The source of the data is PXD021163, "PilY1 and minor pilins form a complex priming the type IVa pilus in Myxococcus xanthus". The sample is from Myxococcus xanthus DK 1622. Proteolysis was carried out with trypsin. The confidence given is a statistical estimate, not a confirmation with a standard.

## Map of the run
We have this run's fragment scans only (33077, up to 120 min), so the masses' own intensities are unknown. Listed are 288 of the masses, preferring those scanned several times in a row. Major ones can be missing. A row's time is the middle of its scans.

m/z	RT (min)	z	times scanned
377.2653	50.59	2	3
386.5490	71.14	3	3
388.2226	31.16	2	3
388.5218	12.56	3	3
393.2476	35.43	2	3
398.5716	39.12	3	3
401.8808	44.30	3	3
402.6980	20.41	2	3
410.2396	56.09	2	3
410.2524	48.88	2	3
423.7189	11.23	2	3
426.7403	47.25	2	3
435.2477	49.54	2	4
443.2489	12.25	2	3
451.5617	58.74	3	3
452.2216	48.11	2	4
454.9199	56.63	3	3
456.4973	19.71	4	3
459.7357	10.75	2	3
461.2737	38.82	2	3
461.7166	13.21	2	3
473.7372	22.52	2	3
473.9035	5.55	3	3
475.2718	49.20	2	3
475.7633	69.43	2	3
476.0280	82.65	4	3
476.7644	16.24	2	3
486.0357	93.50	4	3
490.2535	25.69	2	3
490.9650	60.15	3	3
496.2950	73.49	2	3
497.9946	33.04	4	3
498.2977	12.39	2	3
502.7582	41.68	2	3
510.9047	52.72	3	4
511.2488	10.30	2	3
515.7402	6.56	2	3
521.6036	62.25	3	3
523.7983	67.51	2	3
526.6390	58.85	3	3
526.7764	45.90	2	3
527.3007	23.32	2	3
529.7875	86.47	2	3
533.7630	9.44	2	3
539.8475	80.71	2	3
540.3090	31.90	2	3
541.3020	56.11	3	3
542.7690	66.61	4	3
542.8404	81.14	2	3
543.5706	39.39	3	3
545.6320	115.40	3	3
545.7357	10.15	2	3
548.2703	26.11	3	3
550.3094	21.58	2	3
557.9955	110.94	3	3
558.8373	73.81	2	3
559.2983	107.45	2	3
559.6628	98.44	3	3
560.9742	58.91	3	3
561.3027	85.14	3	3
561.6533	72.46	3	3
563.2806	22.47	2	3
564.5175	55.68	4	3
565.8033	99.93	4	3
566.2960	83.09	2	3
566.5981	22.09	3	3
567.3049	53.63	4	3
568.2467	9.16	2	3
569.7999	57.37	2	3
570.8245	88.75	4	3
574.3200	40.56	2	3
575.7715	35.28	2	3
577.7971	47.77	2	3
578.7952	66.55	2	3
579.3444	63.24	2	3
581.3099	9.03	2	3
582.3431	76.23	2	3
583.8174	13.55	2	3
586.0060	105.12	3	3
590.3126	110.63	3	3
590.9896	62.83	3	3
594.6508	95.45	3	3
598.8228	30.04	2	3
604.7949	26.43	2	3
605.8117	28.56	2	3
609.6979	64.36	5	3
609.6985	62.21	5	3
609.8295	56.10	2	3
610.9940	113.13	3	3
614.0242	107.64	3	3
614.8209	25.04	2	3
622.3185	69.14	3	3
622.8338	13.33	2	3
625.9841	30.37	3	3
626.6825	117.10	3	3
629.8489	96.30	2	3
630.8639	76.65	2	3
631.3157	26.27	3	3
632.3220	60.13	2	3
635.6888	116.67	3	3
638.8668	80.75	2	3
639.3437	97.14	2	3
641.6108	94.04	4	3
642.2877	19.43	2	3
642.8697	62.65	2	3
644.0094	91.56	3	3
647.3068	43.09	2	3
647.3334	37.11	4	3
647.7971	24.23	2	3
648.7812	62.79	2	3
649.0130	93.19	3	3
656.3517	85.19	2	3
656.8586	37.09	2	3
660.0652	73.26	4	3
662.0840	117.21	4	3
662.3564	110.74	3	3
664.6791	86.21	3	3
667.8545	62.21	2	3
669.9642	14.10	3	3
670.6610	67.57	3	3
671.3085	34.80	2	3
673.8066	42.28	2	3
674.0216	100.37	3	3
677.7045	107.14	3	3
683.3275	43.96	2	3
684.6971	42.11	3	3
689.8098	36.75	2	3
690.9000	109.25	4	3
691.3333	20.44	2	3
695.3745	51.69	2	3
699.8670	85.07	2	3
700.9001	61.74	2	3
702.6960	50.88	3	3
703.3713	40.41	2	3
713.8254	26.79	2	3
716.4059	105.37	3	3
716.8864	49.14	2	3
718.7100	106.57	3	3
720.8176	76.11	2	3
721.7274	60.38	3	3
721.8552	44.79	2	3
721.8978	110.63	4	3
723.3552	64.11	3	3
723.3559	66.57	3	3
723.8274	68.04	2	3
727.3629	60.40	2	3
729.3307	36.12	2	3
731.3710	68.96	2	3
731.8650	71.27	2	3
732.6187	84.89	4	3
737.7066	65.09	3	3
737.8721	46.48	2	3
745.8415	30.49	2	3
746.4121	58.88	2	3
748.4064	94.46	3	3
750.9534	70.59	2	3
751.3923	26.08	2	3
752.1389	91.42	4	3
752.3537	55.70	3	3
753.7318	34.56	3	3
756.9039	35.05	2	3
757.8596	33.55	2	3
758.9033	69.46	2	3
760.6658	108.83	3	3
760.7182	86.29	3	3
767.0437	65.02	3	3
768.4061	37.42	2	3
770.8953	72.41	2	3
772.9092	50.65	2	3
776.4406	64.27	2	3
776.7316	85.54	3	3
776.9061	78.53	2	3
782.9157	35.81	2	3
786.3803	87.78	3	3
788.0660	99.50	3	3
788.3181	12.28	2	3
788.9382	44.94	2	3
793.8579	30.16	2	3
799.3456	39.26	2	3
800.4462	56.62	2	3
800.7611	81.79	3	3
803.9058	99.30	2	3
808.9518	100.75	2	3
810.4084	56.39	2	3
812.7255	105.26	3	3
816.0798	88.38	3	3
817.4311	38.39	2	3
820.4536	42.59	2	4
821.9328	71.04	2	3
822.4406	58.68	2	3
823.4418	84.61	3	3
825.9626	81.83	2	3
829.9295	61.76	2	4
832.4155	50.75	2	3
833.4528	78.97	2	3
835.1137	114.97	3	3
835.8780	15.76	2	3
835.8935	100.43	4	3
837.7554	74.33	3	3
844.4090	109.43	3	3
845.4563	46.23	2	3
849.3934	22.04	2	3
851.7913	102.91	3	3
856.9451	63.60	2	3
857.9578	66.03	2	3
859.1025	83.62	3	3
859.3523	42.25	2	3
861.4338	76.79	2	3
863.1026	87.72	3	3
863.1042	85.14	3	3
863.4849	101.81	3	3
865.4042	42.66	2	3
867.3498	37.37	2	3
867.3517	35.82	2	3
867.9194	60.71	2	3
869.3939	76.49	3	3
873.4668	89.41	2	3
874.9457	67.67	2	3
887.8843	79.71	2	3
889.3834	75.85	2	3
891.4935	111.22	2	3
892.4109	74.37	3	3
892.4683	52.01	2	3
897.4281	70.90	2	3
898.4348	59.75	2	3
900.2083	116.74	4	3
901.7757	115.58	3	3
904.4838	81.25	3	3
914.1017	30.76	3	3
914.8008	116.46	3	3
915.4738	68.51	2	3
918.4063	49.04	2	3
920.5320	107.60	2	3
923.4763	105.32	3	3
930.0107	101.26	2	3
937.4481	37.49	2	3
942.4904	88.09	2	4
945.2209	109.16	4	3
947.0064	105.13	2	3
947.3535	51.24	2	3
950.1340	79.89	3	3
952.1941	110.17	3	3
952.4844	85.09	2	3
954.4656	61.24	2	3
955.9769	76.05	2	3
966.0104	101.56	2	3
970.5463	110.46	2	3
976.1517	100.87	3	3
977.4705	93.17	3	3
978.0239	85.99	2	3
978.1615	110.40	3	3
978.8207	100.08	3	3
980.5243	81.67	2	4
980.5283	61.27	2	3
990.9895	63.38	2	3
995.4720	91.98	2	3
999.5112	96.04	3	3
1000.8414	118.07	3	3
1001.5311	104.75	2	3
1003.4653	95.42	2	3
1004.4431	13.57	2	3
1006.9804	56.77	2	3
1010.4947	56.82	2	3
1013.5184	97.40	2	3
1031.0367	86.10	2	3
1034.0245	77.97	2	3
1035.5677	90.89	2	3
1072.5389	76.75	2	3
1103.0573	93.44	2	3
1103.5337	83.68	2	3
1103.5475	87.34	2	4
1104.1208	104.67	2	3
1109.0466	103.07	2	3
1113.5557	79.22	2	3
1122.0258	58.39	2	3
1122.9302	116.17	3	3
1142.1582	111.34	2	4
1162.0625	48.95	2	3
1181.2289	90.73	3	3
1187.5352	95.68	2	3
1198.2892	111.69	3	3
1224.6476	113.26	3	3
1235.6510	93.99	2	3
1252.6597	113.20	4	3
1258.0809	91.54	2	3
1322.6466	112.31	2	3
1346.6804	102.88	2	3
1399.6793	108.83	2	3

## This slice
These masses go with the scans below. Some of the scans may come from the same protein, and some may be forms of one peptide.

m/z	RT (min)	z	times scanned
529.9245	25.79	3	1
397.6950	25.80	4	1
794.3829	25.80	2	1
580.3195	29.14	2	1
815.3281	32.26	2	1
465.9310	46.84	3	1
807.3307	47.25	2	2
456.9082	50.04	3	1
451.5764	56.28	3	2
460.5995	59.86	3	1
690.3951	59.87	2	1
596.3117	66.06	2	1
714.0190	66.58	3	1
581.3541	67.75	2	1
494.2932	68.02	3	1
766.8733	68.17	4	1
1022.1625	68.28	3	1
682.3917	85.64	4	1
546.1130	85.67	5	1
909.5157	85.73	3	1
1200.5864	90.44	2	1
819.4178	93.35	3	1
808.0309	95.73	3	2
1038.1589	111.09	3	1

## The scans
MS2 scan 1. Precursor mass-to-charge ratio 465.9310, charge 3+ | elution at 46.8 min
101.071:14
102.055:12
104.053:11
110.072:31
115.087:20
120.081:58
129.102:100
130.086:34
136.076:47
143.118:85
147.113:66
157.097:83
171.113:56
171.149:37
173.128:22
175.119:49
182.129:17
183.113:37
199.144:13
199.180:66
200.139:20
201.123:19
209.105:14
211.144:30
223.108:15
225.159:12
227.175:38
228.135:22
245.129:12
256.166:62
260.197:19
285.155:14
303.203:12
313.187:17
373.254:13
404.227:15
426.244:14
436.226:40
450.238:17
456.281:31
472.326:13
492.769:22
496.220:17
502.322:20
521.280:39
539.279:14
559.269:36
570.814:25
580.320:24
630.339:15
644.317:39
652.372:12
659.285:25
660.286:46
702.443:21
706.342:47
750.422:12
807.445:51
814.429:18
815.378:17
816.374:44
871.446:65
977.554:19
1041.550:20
Peak identities: 129.102 a2, 157.097 b2, 147.113 y1, 871.446 y9, 256.166 b3, 807.445 y9-CH4SO, 436.226 y9(2+), 521.280 y11(2+), 644.317 y6, 130.086 y1-NH3, 110.072 imm. H, 570.814 y12(2+), 580.320 y6-CH4SO, 492.769 y10(2+), 228.135 GLG internal, 1041.550 y11, 977.554 y11-CH4SO, 814.429 y8, 313.187 GVVG internal, 450.238 y4, 404.227 y9-CH4SO(2+), 285.155 GLGG internal, 750.422 y8-CH4SO, 303.203 y3, 104.053 imm. M
Top candidate: VGVVGLGGLGHM(+15.99)GVK
Est. probability: 99%
From: Oxidoreductase, zinc-binding dehydrogenase family (MXAN_7323, Q1CVY7)

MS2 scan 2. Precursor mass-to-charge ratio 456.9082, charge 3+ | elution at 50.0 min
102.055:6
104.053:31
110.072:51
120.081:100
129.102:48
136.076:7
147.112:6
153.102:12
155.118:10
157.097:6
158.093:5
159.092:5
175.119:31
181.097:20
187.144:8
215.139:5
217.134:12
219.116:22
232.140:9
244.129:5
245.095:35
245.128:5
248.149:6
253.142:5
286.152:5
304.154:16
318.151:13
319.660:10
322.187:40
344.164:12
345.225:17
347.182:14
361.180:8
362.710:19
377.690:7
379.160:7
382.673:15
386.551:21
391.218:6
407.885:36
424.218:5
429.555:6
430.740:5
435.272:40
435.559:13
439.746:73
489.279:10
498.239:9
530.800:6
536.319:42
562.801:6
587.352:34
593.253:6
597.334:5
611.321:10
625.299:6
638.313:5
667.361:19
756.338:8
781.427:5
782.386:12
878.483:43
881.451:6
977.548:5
Peak identities: 120.081 imm. F, 439.746 y8(2+), 110.072 imm. H, 878.483 y8, 407.885 y11(3+), 587.352 y5, 175.119 y1, 104.053 imm. M, 362.710 y6(2+), 345.225 y3, 344.164 PM(+15.99)V internal, 217.134 a2, 611.321 y11(2+), 489.279 y9(2+), 498.239 PM(+15.99)VPG internal, 232.140 y2, 391.218 y7(2+), 562.801 y10(2+), 530.800 y10-CH4SO(2+), 102.055 imm. E, 977.548 y9, 158.093 y1-NH3, 245.128 b2, 430.740 y8-H2O(2+), 781.427 y7
Top candidate: FPM(+15.99)VPGHEIIGR
Est. probability: 99%
From: Oxidoreductase, zinc-binding dehydrogenase family (MXAN_7323, Q1CVY7)
Looks chimeric with: M(+15.99)PDKVDMTIFR [z=3] - 245.095 b2, 322.187 y2, 435.272 y3, 536.319 y4, 667.361 y5, 782.386 y6, 881.451 y7

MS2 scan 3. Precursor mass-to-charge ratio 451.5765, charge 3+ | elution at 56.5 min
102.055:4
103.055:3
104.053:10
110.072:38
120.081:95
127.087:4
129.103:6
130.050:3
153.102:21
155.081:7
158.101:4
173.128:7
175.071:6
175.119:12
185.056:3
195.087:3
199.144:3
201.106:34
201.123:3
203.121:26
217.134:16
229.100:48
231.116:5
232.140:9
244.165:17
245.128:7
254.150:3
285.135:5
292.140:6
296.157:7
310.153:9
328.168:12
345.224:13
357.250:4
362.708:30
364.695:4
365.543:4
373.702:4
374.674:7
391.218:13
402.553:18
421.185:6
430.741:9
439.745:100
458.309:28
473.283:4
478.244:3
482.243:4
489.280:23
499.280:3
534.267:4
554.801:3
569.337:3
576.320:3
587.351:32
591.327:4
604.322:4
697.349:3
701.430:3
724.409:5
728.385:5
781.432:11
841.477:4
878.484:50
Against scan 2, the neutral mass is about 16.00 Da lighter. Shared peaks include that scan's y3, y5, y6(2+), y7, y7(2+), y8, y8(2+) and y9(2+). Shifted by that mass, divided by the ion's charge: scan 2's y10(2+) to 554.801, y11(3+) to 402.553.
Peak identities: 439.745 y8(2+), 120.081 imm. F, 878.484 y8, 229.100 PM internal, 110.072 imm. H, 201.106 PM-CO internal, 587.351 y5, 362.708 y6(2+), 458.309 y4, 203.121 MV-CO internal, 489.280 y9(2+), 402.553 y11(3+), 217.134 a2, 391.218 y7(2+), 345.224 y3, 328.168 PMV internal, 175.119 y1, 781.432 y7, 104.053 imm. M, 232.140 y2, 430.741 y8-H2O(2+), 155.081 PG internal, 245.128 b2, 421.185 PGHE internal, 292.140 PGH internal, 231.116 MV internal, 724.409 y6, 482.243 PMVPG internal, 127.087 PG-CO internal, 102.055 imm. E, 534.267 PGHEI internal, 195.087 GH internal, 554.801 y10(2+), 569.337 y5-H2O, 254.150 VPG internal
Top candidate: FPMVPGHEIIGR
Est. probability: 99%
From: Oxidoreductase, zinc-binding dehydrogenase family (MXAN_7323, Q1CVY7)

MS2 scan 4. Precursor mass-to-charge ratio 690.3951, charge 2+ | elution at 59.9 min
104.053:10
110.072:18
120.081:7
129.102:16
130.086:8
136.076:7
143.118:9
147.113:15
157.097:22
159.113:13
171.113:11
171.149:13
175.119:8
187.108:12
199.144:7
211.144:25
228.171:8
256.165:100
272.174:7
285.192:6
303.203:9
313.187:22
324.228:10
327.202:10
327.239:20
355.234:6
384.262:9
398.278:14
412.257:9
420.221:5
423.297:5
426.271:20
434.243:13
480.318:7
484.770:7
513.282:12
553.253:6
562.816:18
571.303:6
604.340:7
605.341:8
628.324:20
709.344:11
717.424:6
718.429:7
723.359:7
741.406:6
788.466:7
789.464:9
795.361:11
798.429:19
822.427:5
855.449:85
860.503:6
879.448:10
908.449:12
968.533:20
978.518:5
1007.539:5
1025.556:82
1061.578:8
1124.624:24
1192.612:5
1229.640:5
Relative to scan 1, this peptide measures about 16.00 Da lighter. The peaks in common include that scan's b2, b3, y1 and y3. Moved by the same mass, divided by the ion's charge: that scan's y4 to 434.243, y6 to 628.324, y8 to 798.429, y9 to 855.449, y10(2+) to 484.770.
Peak identities: 256.165 b3, 855.449 y9, 1025.556 y11, 1124.624 y12, 313.187 GVVG internal, 157.097 b2, 628.324 y6, 968.533 y10, 327.239 a4, 798.429 y8, 110.072 imm. H, 562.816 y12(2+), 129.102 a2, 147.113 y1, 171.149 VV-CO internal, 434.243 y4, 513.282 y11(2+), 171.113 GL internal, 327.202 VGLG internal, 104.053 imm. M, 143.118 GL-CO internal, 384.262 a5, 412.257 b5, 303.203 y3, 228.171 a3, 130.086 y1-NH3, 199.144 VV internal, 484.770 y10(2+), 355.234 b4, 285.192 y3-H2O, 571.303 y5, 741.406 y7
Top candidate: VGVVGLGGLGHMGVK
Est. probability: 99%
From: Oxidoreductase, zinc-binding dehydrogenase family (MXAN_7323, Q1CVY7)
Looks chimeric with: SVMSNAALALSTGR [z=2] - 175.119 y1, 187.108 b2, 420.221 y4, 604.340 y6, 717.424 y7, 788.466 y8

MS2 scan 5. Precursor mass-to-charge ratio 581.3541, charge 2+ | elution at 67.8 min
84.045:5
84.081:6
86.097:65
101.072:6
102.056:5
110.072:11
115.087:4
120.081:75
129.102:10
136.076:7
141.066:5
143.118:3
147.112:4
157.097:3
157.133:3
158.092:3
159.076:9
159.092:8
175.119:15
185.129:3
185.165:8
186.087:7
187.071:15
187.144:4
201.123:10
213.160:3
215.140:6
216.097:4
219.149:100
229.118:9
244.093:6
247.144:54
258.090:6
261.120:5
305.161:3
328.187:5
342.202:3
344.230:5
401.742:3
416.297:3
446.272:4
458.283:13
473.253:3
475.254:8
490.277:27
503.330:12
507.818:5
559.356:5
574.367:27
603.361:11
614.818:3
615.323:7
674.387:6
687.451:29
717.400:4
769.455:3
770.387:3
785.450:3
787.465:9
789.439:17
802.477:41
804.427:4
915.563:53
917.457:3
Peak identities: 219.149 a2, 120.081 imm. F, 86.097 imm. L/I, 247.144 b2, 915.563 y8, 802.477 y7, 687.451 y6, 574.367 y5, 458.283 y8(2+), 503.330 y4, 129.102 y1-H2O, 201.123 SL internal, 229.118 ID internal, 159.076 AS internal, 475.254 b4, 185.165 VI-CO internal, 84.081 imm. K-NH3, 141.066 AS-H2O internal, 507.818 y9(2+), 344.230 y6(2+), 328.187 VID internal, 147.112 y1, 785.450 y7-NH3, 157.133 LA-CO internal, 342.202 IDL internal, 401.742 y7(2+), 185.129 LA internal, 213.160 VI internal, 416.297 y3
Top candidate: FVIDLASLRK
Est. probability: 99%
From: Oxidoreductase, zinc-binding dehydrogenase family (MXAN_7323, Q1CVY7)

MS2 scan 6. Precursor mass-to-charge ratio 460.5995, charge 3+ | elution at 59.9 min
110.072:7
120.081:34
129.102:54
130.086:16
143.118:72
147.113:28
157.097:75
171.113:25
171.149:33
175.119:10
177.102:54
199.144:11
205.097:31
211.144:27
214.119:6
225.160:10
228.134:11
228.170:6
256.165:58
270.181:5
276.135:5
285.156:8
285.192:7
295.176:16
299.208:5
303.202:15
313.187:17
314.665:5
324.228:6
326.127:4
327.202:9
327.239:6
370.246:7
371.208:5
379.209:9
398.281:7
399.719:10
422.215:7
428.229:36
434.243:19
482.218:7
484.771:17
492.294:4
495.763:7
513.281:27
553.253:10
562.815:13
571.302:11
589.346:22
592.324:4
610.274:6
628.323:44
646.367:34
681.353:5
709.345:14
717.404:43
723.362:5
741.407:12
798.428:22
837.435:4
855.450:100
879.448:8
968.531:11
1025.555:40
Same neutral mass as scan 4, in a different charge state and at about the same time. Shared peaks include that scan's y7, y8, y9, y10, y10(2+), y11, y11(2+) and y12(2+).
Peak identities: 855.450 y9, 157.097 b2, 143.118 GL-CO internal, 256.165 b3, 129.102 a2, 628.323 y6, 1025.555 y11, 428.229 y9(2+), 171.149 VV-CO internal, 147.113 y1, 513.281 y11(2+), 171.113 GL internal, 798.428 y8, 434.243 y4, 313.187 GVVG internal, 484.771 y10(2+), 130.086 y1-NH3, 303.202 y3, 562.815 y12(2+), 741.407 y7, 968.531 y10, 199.144 VV internal, 228.134 GLG internal, 571.302 y5, 399.719 y8(2+), 327.202 VGLG internal, 285.156 GLGG internal, 285.192 y3-H2O, 110.072 imm. H, 228.170 a3, 371.208 y7(2+), 314.665 y6(2+), 270.181 VGL internal, 326.127 GHM internal
Top candidate: VGVVGLGGLGHMGVK
Est. probability: 99%
From: Oxidoreductase, zinc-binding dehydrogenase family (MXAN_7323, Q1CVY7)
Looks chimeric with: GFAGPLGFR [z=2] - 175.119 y1, 205.097 b2, 276.135 b3, 379.209 y3, 492.294 y4, 589.346 y5, 646.367 y6, 717.404 y7

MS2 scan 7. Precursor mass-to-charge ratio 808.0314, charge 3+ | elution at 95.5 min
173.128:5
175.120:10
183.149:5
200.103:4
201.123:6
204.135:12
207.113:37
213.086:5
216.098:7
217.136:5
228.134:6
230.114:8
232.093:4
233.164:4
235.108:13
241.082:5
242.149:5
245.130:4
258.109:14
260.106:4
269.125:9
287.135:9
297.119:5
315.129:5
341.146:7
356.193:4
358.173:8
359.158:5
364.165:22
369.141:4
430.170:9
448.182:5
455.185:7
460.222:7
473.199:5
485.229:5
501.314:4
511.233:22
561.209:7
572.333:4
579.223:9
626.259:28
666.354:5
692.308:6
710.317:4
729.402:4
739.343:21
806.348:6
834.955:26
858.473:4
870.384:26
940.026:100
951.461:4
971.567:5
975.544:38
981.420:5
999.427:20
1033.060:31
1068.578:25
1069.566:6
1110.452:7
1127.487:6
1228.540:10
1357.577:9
Peak identities: 207.113 a2, 626.259 y5, 870.384 y7, 364.165 y3, 511.233 y4, 739.343 y6, 999.427 y8, 235.108 b2, 204.135 y2, 1228.540 y10, 1357.577 y11, 579.223 b6-H2O, 1110.452 y9-NH3, 341.146 QET-H2O internal, 228.134 IGG internal, 1127.487 y9, 692.308 b7-H2O, 806.348 b9-H2O, 359.158 QET internal, 981.420 y8-H2O, 448.182 b5-H2O, 710.317 b7, 232.093 SGS internal, 356.193 GGIQ internal
Top candidate: SFSGSMIGGIQETQEMLDFC(+57.02)GK
Est. probability: 50%
Lower-ranked matches: SFSGSMIGGIQETQEMIDFC(+57.02)GK, 50%
From: Oxidoreductase, zinc-binding dehydrogenase family (MXAN_7323, Q1CVY7)
Looks chimeric with: ASQADAPLPEVAEFLRPEGGLVR [z=3] - 175.120 y1, 287.135 b3, 358.173 b4, 473.199 b5, 501.314 y5

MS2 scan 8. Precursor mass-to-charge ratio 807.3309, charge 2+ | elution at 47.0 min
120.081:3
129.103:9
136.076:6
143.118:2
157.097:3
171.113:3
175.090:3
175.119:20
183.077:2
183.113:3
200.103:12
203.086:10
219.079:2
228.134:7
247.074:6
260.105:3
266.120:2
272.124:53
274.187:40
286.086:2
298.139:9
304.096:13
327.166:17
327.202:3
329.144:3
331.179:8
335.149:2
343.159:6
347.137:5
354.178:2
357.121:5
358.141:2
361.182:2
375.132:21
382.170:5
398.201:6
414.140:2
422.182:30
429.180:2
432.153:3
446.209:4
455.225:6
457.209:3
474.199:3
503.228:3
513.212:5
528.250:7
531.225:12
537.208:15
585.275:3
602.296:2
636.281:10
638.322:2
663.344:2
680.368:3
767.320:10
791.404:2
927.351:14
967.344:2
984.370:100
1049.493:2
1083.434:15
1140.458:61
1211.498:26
Peak identities: 984.370 y8, 1140.458 y10, 272.124 b3, 422.182 y3, 1211.498 y11, 375.132 GDMA internal, 175.119 y1, 537.208 y4, 1083.434 y9, 927.351 y7, 304.096 GDM internal, 531.225 b6, 636.281 y5, 767.320 y6, 203.086 MA internal, 129.103 a2, 228.134 AGV internal, 247.074 DM internal, 513.212 b6-H2O, 446.209 a5, 157.097 b2, 260.105 MAG internal, 474.199 b5, 175.090 MA-CO internal, 503.228 a6, 335.149 y2, 219.079 DM-CO internal, 967.344 y8-NH3
Top candidate: VGDMAGVGC(+57.02)MVDSC(+57.02)R
Est. probability: 99%
From: Oxidoreductase, zinc-binding dehydrogenase family (MXAN_7323, Q1CVY7)

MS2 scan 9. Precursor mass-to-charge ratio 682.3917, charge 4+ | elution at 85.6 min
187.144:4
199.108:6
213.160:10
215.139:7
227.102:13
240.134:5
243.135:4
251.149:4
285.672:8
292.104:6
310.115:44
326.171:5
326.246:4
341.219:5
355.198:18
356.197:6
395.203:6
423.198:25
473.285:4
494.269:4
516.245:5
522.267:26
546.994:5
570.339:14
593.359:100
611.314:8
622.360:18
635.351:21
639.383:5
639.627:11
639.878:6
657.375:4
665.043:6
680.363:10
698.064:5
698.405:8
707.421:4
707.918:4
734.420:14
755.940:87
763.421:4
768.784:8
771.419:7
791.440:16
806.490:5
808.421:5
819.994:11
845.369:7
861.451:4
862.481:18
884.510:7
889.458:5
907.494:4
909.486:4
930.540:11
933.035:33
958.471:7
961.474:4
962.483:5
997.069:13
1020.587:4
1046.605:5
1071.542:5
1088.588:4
Peak identities: 593.359 y10(2+), 755.940 y13(2+), 310.115 b3, 933.035 y16(2+), 522.267 b5, 423.198 b4, 635.351 b6, 862.481 b9, 622.360 y16(3+), 355.198 PEK internal, 791.440 b8, 734.420 b7, 997.069 y18(2+), 227.102 PE internal, 930.540 y8, 819.994 y14(2+), 213.160 LV internal, 680.363 PEKPLD internal, 698.405 y12-H2O(2+), 768.784 y21(3+), 884.510 y15(2+), 771.419 b15(2+), 292.104 b3-H2O, 199.108 PT internal, 395.203 a4, 356.197 y3-NH3, 665.043 y18(3+), 341.219 LVGA internal, 1046.605 y19(2+), 546.994 y14(3+), 698.064 y19(3+), 326.171 PLD internal, 707.918 y12(2+) iso1, 251.149 HL internal, 494.269 a5, 707.421 y12(2+), 326.246 LVL internal
Top candidate: DGHLVLVGAPEKPLDVRPFSLIPTR
Est. probability: 99%
From: Oxidoreductase, zinc-binding dehydrogenase family (MXAN_7323, Q1CVY7)

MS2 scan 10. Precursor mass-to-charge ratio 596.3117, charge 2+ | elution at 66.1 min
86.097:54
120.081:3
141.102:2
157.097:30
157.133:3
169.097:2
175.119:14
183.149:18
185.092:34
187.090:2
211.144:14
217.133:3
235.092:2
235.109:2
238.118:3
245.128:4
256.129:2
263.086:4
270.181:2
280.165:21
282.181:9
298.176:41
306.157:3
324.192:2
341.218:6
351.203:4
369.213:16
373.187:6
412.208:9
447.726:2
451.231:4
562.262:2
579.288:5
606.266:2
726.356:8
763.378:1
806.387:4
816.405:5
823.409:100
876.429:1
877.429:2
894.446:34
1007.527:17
Peak identities: 823.409 y6, 86.097 imm. L/I, 298.176 b3, 185.092 b2, 894.446 y7, 157.097 a2, 280.165 b3-H2O, 183.149 PL-CO internal, 1007.527 y8, 369.213 b4, 175.119 y1, 211.144 PL internal, 282.181 PLA internal, 412.208 y6(2+), 726.356 y5, 341.218 a4, 373.187 PFQ internal, 579.288 y4, 806.387 y6-NH3, 245.128 PF internal, 451.231 y3, 351.203 b4-H2O, 217.133 PF-CO internal, 120.081 imm. F, 447.726 y7(2+), 169.097 AP internal, 877.429 y7-H2O iso1, 562.262 y4-NH3, 270.181 a3, 141.102 AP-CO internal, 876.429 y7-H2O
Top candidate: SPLAPFQFER
Est. probability: 99%
From: Oxidoreductase, zinc-binding dehydrogenase family (MXAN_7323, Q1CVY7)

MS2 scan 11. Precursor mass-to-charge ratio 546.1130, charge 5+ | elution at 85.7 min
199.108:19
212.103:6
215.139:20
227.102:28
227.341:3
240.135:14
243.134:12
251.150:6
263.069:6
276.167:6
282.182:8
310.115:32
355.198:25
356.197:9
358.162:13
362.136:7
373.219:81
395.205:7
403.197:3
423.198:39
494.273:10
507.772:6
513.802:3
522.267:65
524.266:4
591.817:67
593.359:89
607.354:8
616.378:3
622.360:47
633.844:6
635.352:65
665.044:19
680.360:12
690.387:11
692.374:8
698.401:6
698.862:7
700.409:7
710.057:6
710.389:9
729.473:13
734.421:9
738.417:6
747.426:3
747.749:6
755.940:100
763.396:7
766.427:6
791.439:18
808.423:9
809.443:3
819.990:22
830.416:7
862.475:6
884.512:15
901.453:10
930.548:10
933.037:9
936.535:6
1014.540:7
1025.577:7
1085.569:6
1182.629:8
The same neutral mass as scan 9, in a different charge state and at about the same time. Recurring here: that scan's y8, y10(2+), y13(2+), y14(2+), y15(2+), y16(2+), y16(3+) and y18(3+).
Peak identities: 755.940 y13(2+), 593.359 y10(2+), 373.219 y3, 522.267 b5, 635.352 b6, 622.360 y16(3+), 423.198 b4, 310.115 b3, 227.102 PE internal, 355.198 PEK internal, 819.990 y14(2+), 665.044 y18(3+), 199.108 PT internal, 791.439 b8, 884.512 y15(2+), 680.360 PEKPLD internal, 930.548 y8, 494.273 a5, 356.197 y3-NH3, 933.037 y16(2+), 734.421 b7, 710.389 b20(3+) iso1, 607.354 a6, 395.205 a4, 747.749 b21(3+), 251.150 HL internal, 212.103 b4(2+), 276.167 y2, 862.475 b9, 710.057 b20(3+), 747.426 y13-NH3(2+)
Top candidate: DGHLVLVGAPEKPLDVRPFSLIPTR
Est. probability: 99%
From: Oxidoreductase, zinc-binding dehydrogenase family (MXAN_7323, Q1CVY7)
Looks chimeric with: LEDVPALAEHFLER [z=3] - 243.134 b2, 358.162 b3, 809.443 b8, 830.416 y6, 901.453 y7, 1014.540 y8, 1085.569 y9, 1182.629 y10

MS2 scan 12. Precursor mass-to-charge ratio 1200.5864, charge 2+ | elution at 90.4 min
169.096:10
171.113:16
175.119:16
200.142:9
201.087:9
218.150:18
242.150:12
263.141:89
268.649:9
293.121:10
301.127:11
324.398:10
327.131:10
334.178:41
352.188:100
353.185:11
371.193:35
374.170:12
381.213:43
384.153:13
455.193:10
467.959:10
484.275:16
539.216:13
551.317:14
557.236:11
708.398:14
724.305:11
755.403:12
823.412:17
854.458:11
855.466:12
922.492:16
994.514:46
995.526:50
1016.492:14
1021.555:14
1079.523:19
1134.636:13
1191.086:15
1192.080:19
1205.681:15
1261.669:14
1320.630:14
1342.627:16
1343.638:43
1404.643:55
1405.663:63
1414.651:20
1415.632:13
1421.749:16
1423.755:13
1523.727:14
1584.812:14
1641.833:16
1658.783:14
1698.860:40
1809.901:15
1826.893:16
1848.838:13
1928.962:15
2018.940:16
Peak identities: 1698.860 y16, 1192.080 parent-NH3(2+), 823.412 y7, 922.492 y8, 1641.833 y15, 1826.893 y17, 1421.749 y13, 1809.901 y17-NH3, 1205.681 y11, 1021.555 y9, 1584.812 y14, 708.398 y6, 384.153 b4-H2O, 1134.636 y10, 455.193 b5-H2O
Top candidate: DGQTATQGGYSEAIVVDEAFTLK
Est. probability: 99%
From: Oxidoreductase, zinc-binding dehydrogenase family (MXAN_7323, Q1CVY7)

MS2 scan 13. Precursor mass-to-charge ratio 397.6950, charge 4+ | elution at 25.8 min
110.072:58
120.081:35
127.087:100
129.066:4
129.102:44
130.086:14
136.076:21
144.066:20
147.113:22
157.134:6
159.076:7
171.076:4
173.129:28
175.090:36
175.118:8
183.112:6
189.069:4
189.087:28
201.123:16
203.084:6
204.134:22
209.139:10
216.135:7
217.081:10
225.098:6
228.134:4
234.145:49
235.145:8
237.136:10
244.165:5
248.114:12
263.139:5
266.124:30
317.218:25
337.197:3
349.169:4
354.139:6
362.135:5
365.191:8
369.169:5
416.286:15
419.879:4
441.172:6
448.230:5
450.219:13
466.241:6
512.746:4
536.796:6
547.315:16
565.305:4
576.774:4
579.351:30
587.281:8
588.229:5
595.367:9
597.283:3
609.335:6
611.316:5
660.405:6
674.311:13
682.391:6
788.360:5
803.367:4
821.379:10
Peak identities: 110.072 imm. H, 234.145 y2, 129.102 y1-H2O, 175.090 y3(2+), 120.081 imm. F, 266.124 GAH internal, 147.113 y1, 130.086 y1-NH3, 674.311 y6, 450.219 y4, 821.379 y7, 365.191 GAHV internal, 587.281 y5, 216.135 y2-H2O, 354.139 HTD internal, 441.172 SHTD internal, 203.084 b2, 419.879 y11(3+), 349.169 y3, 803.367 y7-H2O
Top candidate: AMGAHVTVFSHTDSK
Est. probability: 99%
From: Oxidoreductase, zinc-binding dehydrogenase family (MXAN_7323, Q1CVY7)

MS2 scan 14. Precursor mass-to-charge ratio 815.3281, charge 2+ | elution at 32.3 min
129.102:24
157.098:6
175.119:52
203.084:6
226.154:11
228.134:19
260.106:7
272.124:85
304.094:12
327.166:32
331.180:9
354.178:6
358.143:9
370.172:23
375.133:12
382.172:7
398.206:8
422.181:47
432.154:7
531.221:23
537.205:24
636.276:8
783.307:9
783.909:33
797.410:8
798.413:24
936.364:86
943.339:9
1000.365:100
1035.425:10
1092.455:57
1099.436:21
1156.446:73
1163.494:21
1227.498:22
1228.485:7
Relative to scan 8, the neutral mass is about 15.99 Da heavier. Shared peaks include scan 8's b2, b3, b6, y1, y3, y4 and y5. Moved by the same mass: that scan's y6 to 783.307, y7 to 943.339, y8 to 1000.365, y9 to 1099.436, y10 to 1156.446.
Peak identities: 1000.365 y8, 936.364 y8-CH4SO, 272.124 b3, 1156.446 y10, 1092.455 y10-CH4SO, 175.119 y1, 422.181 y3, 129.102 a2, 537.205 y4, 531.221 b6, 1227.498 y11, 1163.494 y11-CH4SO, 1099.436 y9, 228.134 AGV internal, 375.133 GDMA internal, 304.094 GDM internal, 943.339 y7, 783.307 y6, 636.276 y5, 260.106 MAG internal, 157.098 b2, 203.084 MA internal
Top candidate: VGDMAGVGC(+57.02)M(+15.99)VDSC(+57.02)R
Est. probability: 99%
From: Oxidoreductase, zinc-binding dehydrogenase family (MXAN_7323, Q1CVY7)

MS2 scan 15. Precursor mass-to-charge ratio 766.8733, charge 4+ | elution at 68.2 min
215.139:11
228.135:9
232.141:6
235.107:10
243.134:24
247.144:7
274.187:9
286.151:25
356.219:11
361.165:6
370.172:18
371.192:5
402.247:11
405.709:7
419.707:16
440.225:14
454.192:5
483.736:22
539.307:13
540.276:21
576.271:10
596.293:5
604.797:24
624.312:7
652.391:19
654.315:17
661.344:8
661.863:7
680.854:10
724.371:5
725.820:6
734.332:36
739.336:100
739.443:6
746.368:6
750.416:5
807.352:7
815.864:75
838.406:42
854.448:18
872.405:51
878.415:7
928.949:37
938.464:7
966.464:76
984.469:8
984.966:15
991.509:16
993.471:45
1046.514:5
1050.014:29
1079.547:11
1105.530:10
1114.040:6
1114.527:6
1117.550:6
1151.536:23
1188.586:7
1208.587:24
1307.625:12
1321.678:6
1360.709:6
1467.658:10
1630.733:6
Peak identities: 739.336 b7, 966.464 b9, 815.864 y13(2+), 872.405 y14(2+), 993.471 y16(2+), 838.406 b8, 928.949 y15(2+), 734.332 y12(2+), 1050.014 y17(2+), 286.151 b2, 243.134 IE internal, 1208.587 b11, 604.797 b11(2+), 1151.536 y9, 483.736 b9(2+), 540.276 b10(2+), 652.391 y5, 370.172 b7(2+), 854.448 y7, 654.315 y11(2+), 991.509 y8, 419.707 b8(2+), 984.966 y16-NH3(2+), 440.225 b4, 539.307 y4, 1307.625 y11, 402.247 y3, 215.139 IE-CO internal, 356.219 IEI internal, 1079.547 b10, 1105.530 y18-NH3(2+), 1467.658 y12, 576.271 y9(2+), 228.135 VQ internal, 274.187 y2, 984.469 y16-H2O(2+), 661.344 b12(2+), 624.312 b6, 938.464 a9, 807.352 y13-NH3(2+), 725.820 y12-NH3(2+), 1321.678 b12, 361.165 b7-H2O(2+), 1114.040 y18(2+), 1630.733 y13, 454.192 PGPSD internal, 371.192 QIE internal
Top candidate: REPGPSDVQIEILYC(+57.02)GVC(+57.02)HSDLHQVR
Est. probability: 99%
From: Oxidoreductase, zinc-binding dehydrogenase family (MXAN_7323, Q1CVY7)

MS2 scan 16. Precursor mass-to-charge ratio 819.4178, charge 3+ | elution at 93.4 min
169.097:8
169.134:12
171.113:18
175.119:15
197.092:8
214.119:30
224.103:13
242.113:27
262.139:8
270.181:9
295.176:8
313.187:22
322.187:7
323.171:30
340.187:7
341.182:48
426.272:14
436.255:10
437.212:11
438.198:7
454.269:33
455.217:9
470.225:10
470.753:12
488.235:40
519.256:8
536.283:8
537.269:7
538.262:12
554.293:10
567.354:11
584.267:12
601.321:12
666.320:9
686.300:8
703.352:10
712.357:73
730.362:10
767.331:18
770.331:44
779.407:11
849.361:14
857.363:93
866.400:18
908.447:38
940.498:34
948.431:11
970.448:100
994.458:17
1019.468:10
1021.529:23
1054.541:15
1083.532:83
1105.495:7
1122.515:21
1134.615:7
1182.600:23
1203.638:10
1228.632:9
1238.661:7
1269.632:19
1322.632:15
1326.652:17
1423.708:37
Peak identities: 908.447 b8, 1021.529 b9, 1122.515 y9, 767.331 y6, 866.400 y7, 994.458 y8, 1322.632 y11, 175.119 y1, 538.262 y4, 779.407 b7, 1203.638 b11-H2O, 666.320 b6, 1228.632 parent(2+), 1105.495 y9-NH3, 1134.615 b10
Top candidate: HNIVSDIELISIQQVNDAYER
Est. probability: 99%
From: Oxidoreductase, zinc-binding dehydrogenase family (MXAN_7323, Q1CVY7)

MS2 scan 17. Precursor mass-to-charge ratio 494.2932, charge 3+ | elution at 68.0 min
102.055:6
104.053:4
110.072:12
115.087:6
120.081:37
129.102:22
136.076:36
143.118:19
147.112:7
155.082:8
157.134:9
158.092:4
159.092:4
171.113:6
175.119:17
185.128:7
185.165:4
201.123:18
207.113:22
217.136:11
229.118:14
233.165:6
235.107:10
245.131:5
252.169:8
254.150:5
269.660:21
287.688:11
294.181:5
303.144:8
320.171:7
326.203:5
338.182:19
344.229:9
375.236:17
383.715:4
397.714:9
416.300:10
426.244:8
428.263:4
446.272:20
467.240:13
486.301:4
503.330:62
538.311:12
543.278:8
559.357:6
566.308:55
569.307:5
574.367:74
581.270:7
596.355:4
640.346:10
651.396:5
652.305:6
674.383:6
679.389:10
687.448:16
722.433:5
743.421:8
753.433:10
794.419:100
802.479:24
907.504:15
Compared with scan 5, this peptide measures about 319.16 Da heavier. Recurring here: scan 5's y1, y3, y4, y5, y6, y6(2+) and y7. Shifted by that mass: scan 5's b2 to 566.308 (b4 here), b4 to 794.419 (b6 here).
Peak identities: 794.419 b6, 574.367 y5, 503.330 y4, 566.308 b4, 120.081 imm. F, 136.076 imm. Y, 802.479 y7, 129.102 y1-H2O, 201.123 SL internal, 687.448 y6, 907.504 b7, 229.118 ID internal, 467.240 b3, 538.311 a4, 287.688 y5(2+), 679.389 b5, 416.300 y3, 344.229 y6(2+), 397.714 b6(2+), 157.134 LA-CO internal, 252.169 y4(2+), 303.144 b2-NH3, 147.112 y1, 185.128 LA internal, 320.171 b2, 651.396 a5, 486.301 y4-NH3, 428.263 ASLR internal
Top candidate: YRFVIDLASLRK
Est. probability: 99%
From: Oxidoreductase, zinc-binding dehydrogenase family (MXAN_7323, Q1CVY7)

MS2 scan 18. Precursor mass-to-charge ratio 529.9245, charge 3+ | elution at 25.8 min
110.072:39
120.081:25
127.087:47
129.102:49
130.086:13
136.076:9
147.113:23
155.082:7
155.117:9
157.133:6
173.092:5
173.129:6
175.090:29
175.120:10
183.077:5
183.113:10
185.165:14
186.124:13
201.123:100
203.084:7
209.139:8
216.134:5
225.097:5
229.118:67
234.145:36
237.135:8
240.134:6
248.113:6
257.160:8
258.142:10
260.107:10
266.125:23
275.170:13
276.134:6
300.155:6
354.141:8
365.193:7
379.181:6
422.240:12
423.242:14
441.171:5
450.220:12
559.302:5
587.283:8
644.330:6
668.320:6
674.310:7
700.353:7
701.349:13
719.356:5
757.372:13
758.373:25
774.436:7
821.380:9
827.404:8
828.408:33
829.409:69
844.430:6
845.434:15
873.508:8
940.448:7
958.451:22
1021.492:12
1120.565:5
The same neutral mass as scan 13, at another charge and at about the same time. The peaks in common include scan 13's b2, y1, y2, y3(2+), y4, y5, y6 and y7.
Peak identities: 129.102 y1-H2O, 110.072 imm. H, 234.145 y2, 175.090 y3(2+), 120.081 imm. F, 147.113 y1, 266.125 GAH internal, 130.086 y1-NH3, 450.220 y4, 1021.492 y9, 260.107 b3, 821.380 y7, 354.141 HTD internal, 587.283 y5, 365.193 GAHV internal, 203.084 b2, 674.310 y6, 668.320 b7, 441.171 SHTD internal, 1120.565 y10, 216.134 y2-H2O
Top candidate: AMGAHVTVFSHTDSK
Est. probability: 99%
From: Oxidoreductase, zinc-binding dehydrogenase family (MXAN_7323, Q1CVY7)

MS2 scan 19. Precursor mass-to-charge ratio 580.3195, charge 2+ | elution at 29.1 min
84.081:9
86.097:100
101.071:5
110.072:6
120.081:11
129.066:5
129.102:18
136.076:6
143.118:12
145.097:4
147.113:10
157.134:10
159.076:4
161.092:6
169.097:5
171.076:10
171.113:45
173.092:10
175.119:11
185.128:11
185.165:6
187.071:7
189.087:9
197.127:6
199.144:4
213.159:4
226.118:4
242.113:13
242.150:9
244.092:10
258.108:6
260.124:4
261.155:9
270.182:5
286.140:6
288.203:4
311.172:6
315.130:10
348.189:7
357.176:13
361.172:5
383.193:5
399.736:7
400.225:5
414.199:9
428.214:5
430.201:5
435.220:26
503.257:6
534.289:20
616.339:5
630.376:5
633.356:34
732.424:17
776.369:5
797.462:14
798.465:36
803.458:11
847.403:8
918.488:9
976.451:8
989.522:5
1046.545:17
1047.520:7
Peak identities: 86.097 imm. L/I, 171.113 b2, 633.356 y6, 435.220 y4, 534.289 y5, 129.102 y1-H2O, 1046.545 y11, 732.424 y7, 357.176 b4, 143.118 a2, 803.458 y8, 147.113 y1, 315.130 GADA internal, 244.092 GAD internal, 261.155 y2, 918.488 y9, 242.150 b3, 84.081 imm. K-NH3, 187.071 AD internal, 348.189 y3, 258.108 ADA internal, 286.140 DAV internal, 989.522 y10, 129.066 GA internal, 270.182 AVV internal, 101.071 GA-CO internal, 428.214 b5, 159.076 AD-CO internal, 199.144 VV internal
Top candidate: LGADAVVVSSNK
Est. probability: 99%
From: Oxidoreductase, zinc-binding dehydrogenase family (MXAN_7323, Q1CVY7)
Looks chimeric with: IAEAC(+57.02)LEGAAR [z=2] - 175.119 y1, 185.128 b2, 503.257 y5, 616.339 y6, 776.369 y7, 847.403 y8, 976.451 y9

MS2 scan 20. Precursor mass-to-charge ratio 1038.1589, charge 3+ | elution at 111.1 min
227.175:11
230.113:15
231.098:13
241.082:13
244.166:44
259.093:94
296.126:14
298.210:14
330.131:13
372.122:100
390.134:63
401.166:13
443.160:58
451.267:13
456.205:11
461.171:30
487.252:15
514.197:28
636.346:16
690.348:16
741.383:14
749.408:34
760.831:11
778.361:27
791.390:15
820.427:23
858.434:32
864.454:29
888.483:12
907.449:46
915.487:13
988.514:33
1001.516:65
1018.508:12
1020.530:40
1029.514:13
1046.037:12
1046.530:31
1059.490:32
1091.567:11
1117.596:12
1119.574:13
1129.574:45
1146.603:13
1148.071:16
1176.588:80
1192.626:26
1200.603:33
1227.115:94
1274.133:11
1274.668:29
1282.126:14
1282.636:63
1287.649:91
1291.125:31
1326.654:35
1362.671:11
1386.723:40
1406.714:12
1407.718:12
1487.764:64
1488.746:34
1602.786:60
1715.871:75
Peak identities: 372.122 b3-H2O, 259.093 b2, 1227.115 y22(2+), 1287.649 y11, 1176.588 y21(2+), 1715.871 y15, 1001.516 y8, 1487.764 y13, 390.134 b3, 1282.636 y23-NH3(2+), 1602.786 y14, 443.160 b4-H2O, 1129.574 y9, 1386.723 y12, 1326.654 y24(2+), 1200.603 y10, 988.514 y17(2+), 858.434 y15(2+), 1291.125 y23(2+), 1046.530 y18(2+) iso1, 461.171 b4, 864.454 y7, 514.197 b5-H2O, 636.346 y5, 1148.071 y20(2+), 230.113 QT internal, 1282.126 y23-H2O(2+), 451.267 y3, 241.082 b2-H2O, 231.098 a2, 1119.574 y19(2+), 1046.037 y18(2+), 227.175 IL internal
Top candidate: EEMAAQTGGFDFILDTVSAQHDINAYLR
Est. probability: 99%
From: Oxidoreductase, zinc-binding dehydrogenase family (MXAN_7323, Q1CVY7)

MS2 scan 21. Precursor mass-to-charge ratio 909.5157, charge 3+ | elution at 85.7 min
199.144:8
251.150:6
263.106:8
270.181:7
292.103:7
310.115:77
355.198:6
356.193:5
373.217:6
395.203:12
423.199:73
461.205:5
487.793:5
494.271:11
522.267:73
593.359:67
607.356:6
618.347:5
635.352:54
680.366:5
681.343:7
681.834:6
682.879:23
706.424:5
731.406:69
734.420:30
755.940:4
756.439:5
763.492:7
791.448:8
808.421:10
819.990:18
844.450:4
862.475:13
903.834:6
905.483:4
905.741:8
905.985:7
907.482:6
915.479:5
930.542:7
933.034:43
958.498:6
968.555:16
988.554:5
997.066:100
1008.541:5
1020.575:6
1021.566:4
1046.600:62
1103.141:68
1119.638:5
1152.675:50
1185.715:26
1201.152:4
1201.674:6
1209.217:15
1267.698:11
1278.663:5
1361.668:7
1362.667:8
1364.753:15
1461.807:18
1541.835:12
Same neutral mass as scan 11, in a different charge state and at about the same time. Recurring here: scan 11's b8, b9, y3, y8, y10(2+), y13(2+), y14(2+) and y16(2+).
Peak identities: 997.066 y18(2+), 310.115 b3, 522.267 b5, 423.199 b4, 1103.141 y20(2+), 593.359 y10(2+), 1046.600 y19(2+), 635.352 b6, 1152.675 y21(2+), 933.034 y16(2+), 734.420 b7, 1185.715 y10, 819.990 y14(2+), 968.555 y17(2+), 1209.217 y22(2+), 862.475 b9, 395.203 a4, 1541.835 b15, 494.271 a5, 791.448 b8, 270.181 LVG internal, 930.542 y8, 292.103 b3-H2O, 607.356 a6, 251.150 HL internal, 355.198 PEK internal, 903.834 parent-NH3(3+), 373.217 y3, 680.366 PEKPLD internal, 756.439 y13(2+) iso1, 988.554 y18-NH3(2+), 356.193 y3-NH3, 706.424 a7, 755.940 y13(2+)
Top candidate: DGHLVLVGAPEKPLDVRPFSLIPTR
Est. probability: 99%
From: Oxidoreductase, zinc-binding dehydrogenase family (MXAN_7323, Q1CVY7)

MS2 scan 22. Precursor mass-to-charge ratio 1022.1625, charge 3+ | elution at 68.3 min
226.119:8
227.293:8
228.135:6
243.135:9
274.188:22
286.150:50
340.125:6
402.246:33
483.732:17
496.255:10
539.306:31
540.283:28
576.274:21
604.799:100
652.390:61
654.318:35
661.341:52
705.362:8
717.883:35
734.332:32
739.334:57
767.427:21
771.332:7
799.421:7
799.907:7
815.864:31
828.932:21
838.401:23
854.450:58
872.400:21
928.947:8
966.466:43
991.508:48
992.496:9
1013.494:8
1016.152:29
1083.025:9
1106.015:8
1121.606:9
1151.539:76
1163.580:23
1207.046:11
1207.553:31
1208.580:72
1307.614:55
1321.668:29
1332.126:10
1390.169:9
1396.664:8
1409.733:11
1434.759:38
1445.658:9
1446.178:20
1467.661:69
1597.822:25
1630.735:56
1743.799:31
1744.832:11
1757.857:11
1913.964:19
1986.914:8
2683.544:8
Same neutral mass as scan 15, in a different charge state and at about the same time. Shared peaks include scan 15's y11, y11(2+), y12, y12(2+), y13, y13(2+), y14(2+) and y15(2+).
Peak identities: 604.799 b11(2+), 1151.539 y9, 1208.580 b11, 1467.661 y12, 652.390 y5, 854.450 y7, 739.334 b7, 1630.735 y13, 1307.614 y11, 661.341 b12(2+), 286.150 b2, 991.508 y8, 966.466 b9, 1434.759 b13, 654.318 y11(2+), 717.883 b13(2+), 402.246 y3, 734.332 y12(2+), 815.864 y13(2+), 1743.799 y14, 1207.553 b21(2+) iso1, 539.306 y4, 1321.668 b12, 1016.152 parent-H2O(3+), 540.283 b10(2+), 1597.822 b14, 1163.580 y19(2+), 838.401 b8, 274.188 y2, 872.400 y14(2+), 576.274 y9(2+), 767.427 y6, 1446.178 y25-NH3(2+), 1913.964 b17, 483.732 b9(2+), 1757.857 b15, 1207.046 b21(2+), 496.255 y8(2+), 1332.126 b23(2+), 1445.658 b25(2+), 1390.169 y24(2+), 243.135 IE internal, 1106.015 b19(2+), 928.947 y15(2+), 799.421 b14(2+), 228.135 VQ internal, 340.125 HSD internal
Top candidate: REPGPSDVQIEILYC(+57.02)GVC(+57.02)HSDLHQVR
Est. probability: 99%
From: Oxidoreductase, zinc-binding dehydrogenase family (MXAN_7323, Q1CVY7)

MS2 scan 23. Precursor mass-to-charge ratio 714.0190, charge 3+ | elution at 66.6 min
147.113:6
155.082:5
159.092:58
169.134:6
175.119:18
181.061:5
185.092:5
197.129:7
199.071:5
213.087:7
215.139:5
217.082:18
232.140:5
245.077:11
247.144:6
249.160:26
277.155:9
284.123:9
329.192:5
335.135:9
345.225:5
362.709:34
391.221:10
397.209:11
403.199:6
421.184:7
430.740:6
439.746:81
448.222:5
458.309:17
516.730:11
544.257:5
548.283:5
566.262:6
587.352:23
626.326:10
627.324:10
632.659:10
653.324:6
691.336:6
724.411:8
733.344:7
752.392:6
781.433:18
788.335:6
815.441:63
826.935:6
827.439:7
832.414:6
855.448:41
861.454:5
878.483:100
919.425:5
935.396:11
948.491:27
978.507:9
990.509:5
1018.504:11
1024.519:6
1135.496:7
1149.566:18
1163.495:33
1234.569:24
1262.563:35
Relative to scan 3, the neutral mass is about 787.33 Da heavier. Recurring here: that scan's y4, y5, y6, y6(2+), y7, y7(2+), y8 and y8(2+).
Peak identities: 878.483 y8, 439.746 y8(2+), 159.092 imm. W, 855.448 y16(2+), 1262.563 b11, 362.709 y6(2+), 1163.495 b10, 948.491 y17(2+), 1234.569 a11, 587.352 y5, 781.433 y7, 217.082 a2, 175.119 y1, 458.309 y4, 245.077 b2, 935.396 b8, 516.730 b9(2+), 632.659 y17(3+), 391.221 y7(2+), 724.411 y6, 197.129 VP internal, 421.184 PGHE internal, 1135.496 a10, 827.439 y15(2+) iso1, 430.740 y8-H2O(2+), 169.134 VP-CO internal, 826.935 y15(2+), 788.335 b7, 345.225 y3, 232.140 y2, 861.454 y8-NH3, 155.082 PG internal
Top candidate: DEWGGSRFPMVPGHEIIGR
Est. probability: 99%
From: Oxidoreductase, zinc-binding dehydrogenase family (MXAN_7323, Q1CVY7)

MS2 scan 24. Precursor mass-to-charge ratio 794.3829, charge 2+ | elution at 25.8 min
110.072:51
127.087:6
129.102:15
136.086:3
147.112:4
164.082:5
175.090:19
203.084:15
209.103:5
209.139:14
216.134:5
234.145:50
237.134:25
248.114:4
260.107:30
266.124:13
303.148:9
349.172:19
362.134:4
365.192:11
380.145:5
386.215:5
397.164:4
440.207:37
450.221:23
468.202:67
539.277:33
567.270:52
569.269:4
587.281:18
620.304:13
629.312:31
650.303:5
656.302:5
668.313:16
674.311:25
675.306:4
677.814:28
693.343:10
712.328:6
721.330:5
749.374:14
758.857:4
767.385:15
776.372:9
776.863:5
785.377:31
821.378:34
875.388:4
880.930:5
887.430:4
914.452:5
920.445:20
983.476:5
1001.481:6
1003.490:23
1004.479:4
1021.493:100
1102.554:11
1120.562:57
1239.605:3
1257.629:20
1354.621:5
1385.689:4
The same neutral mass as scan 13, in a different charge state and at about the same time. Shared peaks include scan 13's b2, y1, y2, y3, y4, y5, y6 and y7.
Peak identities: 1021.493 y9, 468.202 b5, 1120.562 y10, 567.270 b6, 110.072 imm. H, 234.145 y2, 440.207 a5, 821.378 y7, 539.277 a6, 629.312 y11(2+), 785.377 parent-H2O(2+), 260.107 b3, 677.814 b13(2+), 674.311 y6, 237.134 HV internal, 450.221 y4, 1003.490 y9-H2O, 920.445 y8, 1257.629 y11, 175.090 a2, 349.172 y3, 587.281 y5, 668.313 b7, 767.385 b8, 129.102 y1-H2O, 203.084 b2, 749.374 b8-H2O, 209.139 HV-CO internal, 266.124 GAH internal, 620.304 b12(2+), 365.192 GAHV internal, 1102.554 y10-H2O, 693.343 y13(2+), 712.328 b14-H2O(2+), 1001.481 b10, 216.134 y2-H2O, 721.330 b14(2+), 914.452 b9, 1354.621 b13, 209.103 AH internal, 656.302 y6-H2O, 650.303 b7-H2O, 983.476 b10-H2O, 147.112 y1, 569.269 y5-H2O, 758.857 y14(2+), 1385.689 y13, 397.164 MGAH internal, 1004.479 y9-NH3, 1239.605 b12
Top candidate: AMGAHVTVFSHTDSK
Est. probability: 99%
From: Oxidoreductase, zinc-binding dehydrogenase family (MXAN_7323, Q1CVY7)

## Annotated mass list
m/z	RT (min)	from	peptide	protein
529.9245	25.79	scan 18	AMGAHVTVFSHTDSK	Oxidoreductase, zinc-binding dehydrogenase family (Q1CVY7)
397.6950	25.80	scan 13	AMGAHVTVFSHTDSK	Oxidoreductase, zinc-binding dehydrogenase family (Q1CVY7)
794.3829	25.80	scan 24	AMGAHVTVFSHTDSK	Oxidoreductase, zinc-binding dehydrogenase family (Q1CVY7)
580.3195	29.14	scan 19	LGADAVVVSSNK	Oxidoreductase, zinc-binding dehydrogenase family (Q1CVY7)
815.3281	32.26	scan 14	VGDMAGVGC(+57.02)M(+15.99)VDSC(+57.02)R	Oxidoreductase, zinc-binding dehydrogenase family (Q1CVY7)
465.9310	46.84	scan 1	VGVVGLGGLGHM(+15.99)GVK	Oxidoreductase, zinc-binding dehydrogenase family (Q1CVY7)
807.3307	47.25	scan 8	VGDMAGVGC(+57.02)MVDSC(+57.02)R	Oxidoreductase, zinc-binding dehydrogenase family (Q1CVY7)
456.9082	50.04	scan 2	FPM(+15.99)VPGHEIIGR	Oxidoreductase, zinc-binding dehydrogenase family (Q1CVY7)
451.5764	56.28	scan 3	FPMVPGHEIIGR	Oxidoreductase, zinc-binding dehydrogenase family (Q1CVY7)
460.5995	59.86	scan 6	VGVVGLGGLGHMGVK	Oxidoreductase, zinc-binding dehydrogenase family (Q1CVY7)
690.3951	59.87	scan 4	VGVVGLGGLGHMGVK	Oxidoreductase, zinc-binding dehydrogenase family (Q1CVY7)
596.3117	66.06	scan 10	SPLAPFQFER	Oxidoreductase, zinc-binding dehydrogenase family (Q1CVY7)
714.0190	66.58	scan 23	DEWGGSRFPMVPGHEIIGR	Oxidoreductase, zinc-binding dehydrogenase family (Q1CVY7)
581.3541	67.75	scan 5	FVIDLASLRK	Oxidoreductase, zinc-binding dehydrogenase family (Q1CVY7)
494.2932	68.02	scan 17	YRFVIDLASLRK	Oxidoreductase, zinc-binding dehydrogenase family (Q1CVY7)
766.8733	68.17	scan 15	REPGPSDVQIEILYC(+57.02)GVC(+57.02)HSDLHQVR	Oxidoreductase, zinc-binding dehydrogenase family (Q1CVY7)
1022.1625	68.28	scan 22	REPGPSDVQIEILYC(+57.02)GVC(+57.02)HSDLHQVR	Oxidoreductase, zinc-binding dehydrogenase family (Q1CVY7)
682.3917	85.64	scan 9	DGHLVLVGAPEKPLDVRPFSLIPTR	Oxidoreductase, zinc-binding dehydrogenase family (Q1CVY7)
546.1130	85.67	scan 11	DGHLVLVGAPEKPLDVRPFSLIPTR	Oxidoreductase, zinc-binding dehydrogenase family (Q1CVY7)
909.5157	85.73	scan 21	DGHLVLVGAPEKPLDVRPFSLIPTR	Oxidoreductase, zinc-binding dehydrogenase family (Q1CVY7)
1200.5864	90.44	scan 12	DGQTATQGGYSEAIVVDEAFTLK	Oxidoreductase, zinc-binding dehydrogenase family (Q1CVY7)
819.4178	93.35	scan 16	HNIVSDIELISIQQVNDAYER	Oxidoreductase, zinc-binding dehydrogenase family (Q1CVY7)
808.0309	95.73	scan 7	SFSGSMIGGIQETQEMLDFC(+57.02)GK (I or L uncertain)	Oxidoreductase, zinc-binding dehydrogenase family (Q1CVY7)
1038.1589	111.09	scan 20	EEMAAQTGGFDFILDTVSAQHDINAYLR	Oxidoreductase, zinc-binding dehydrogenase family (Q1CVY7)

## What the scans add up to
- Scans 1, 2, 3, 4, 5, 6, 7, 8, 9, 10, 11, 12, 13, 14, 15, 16, 17, 18, 19, 20, 21, 22, 23 and 24: 15 peptides of Oxidoreductase, zinc-binding dehydrogenase family (MXAN_7323, Q1CVY7). These scans cover residues 14-68, 81-95, 122-144, 179-193, 197-211, 218-257, 262-286, 288-330 and 338-349 of its 349 residues.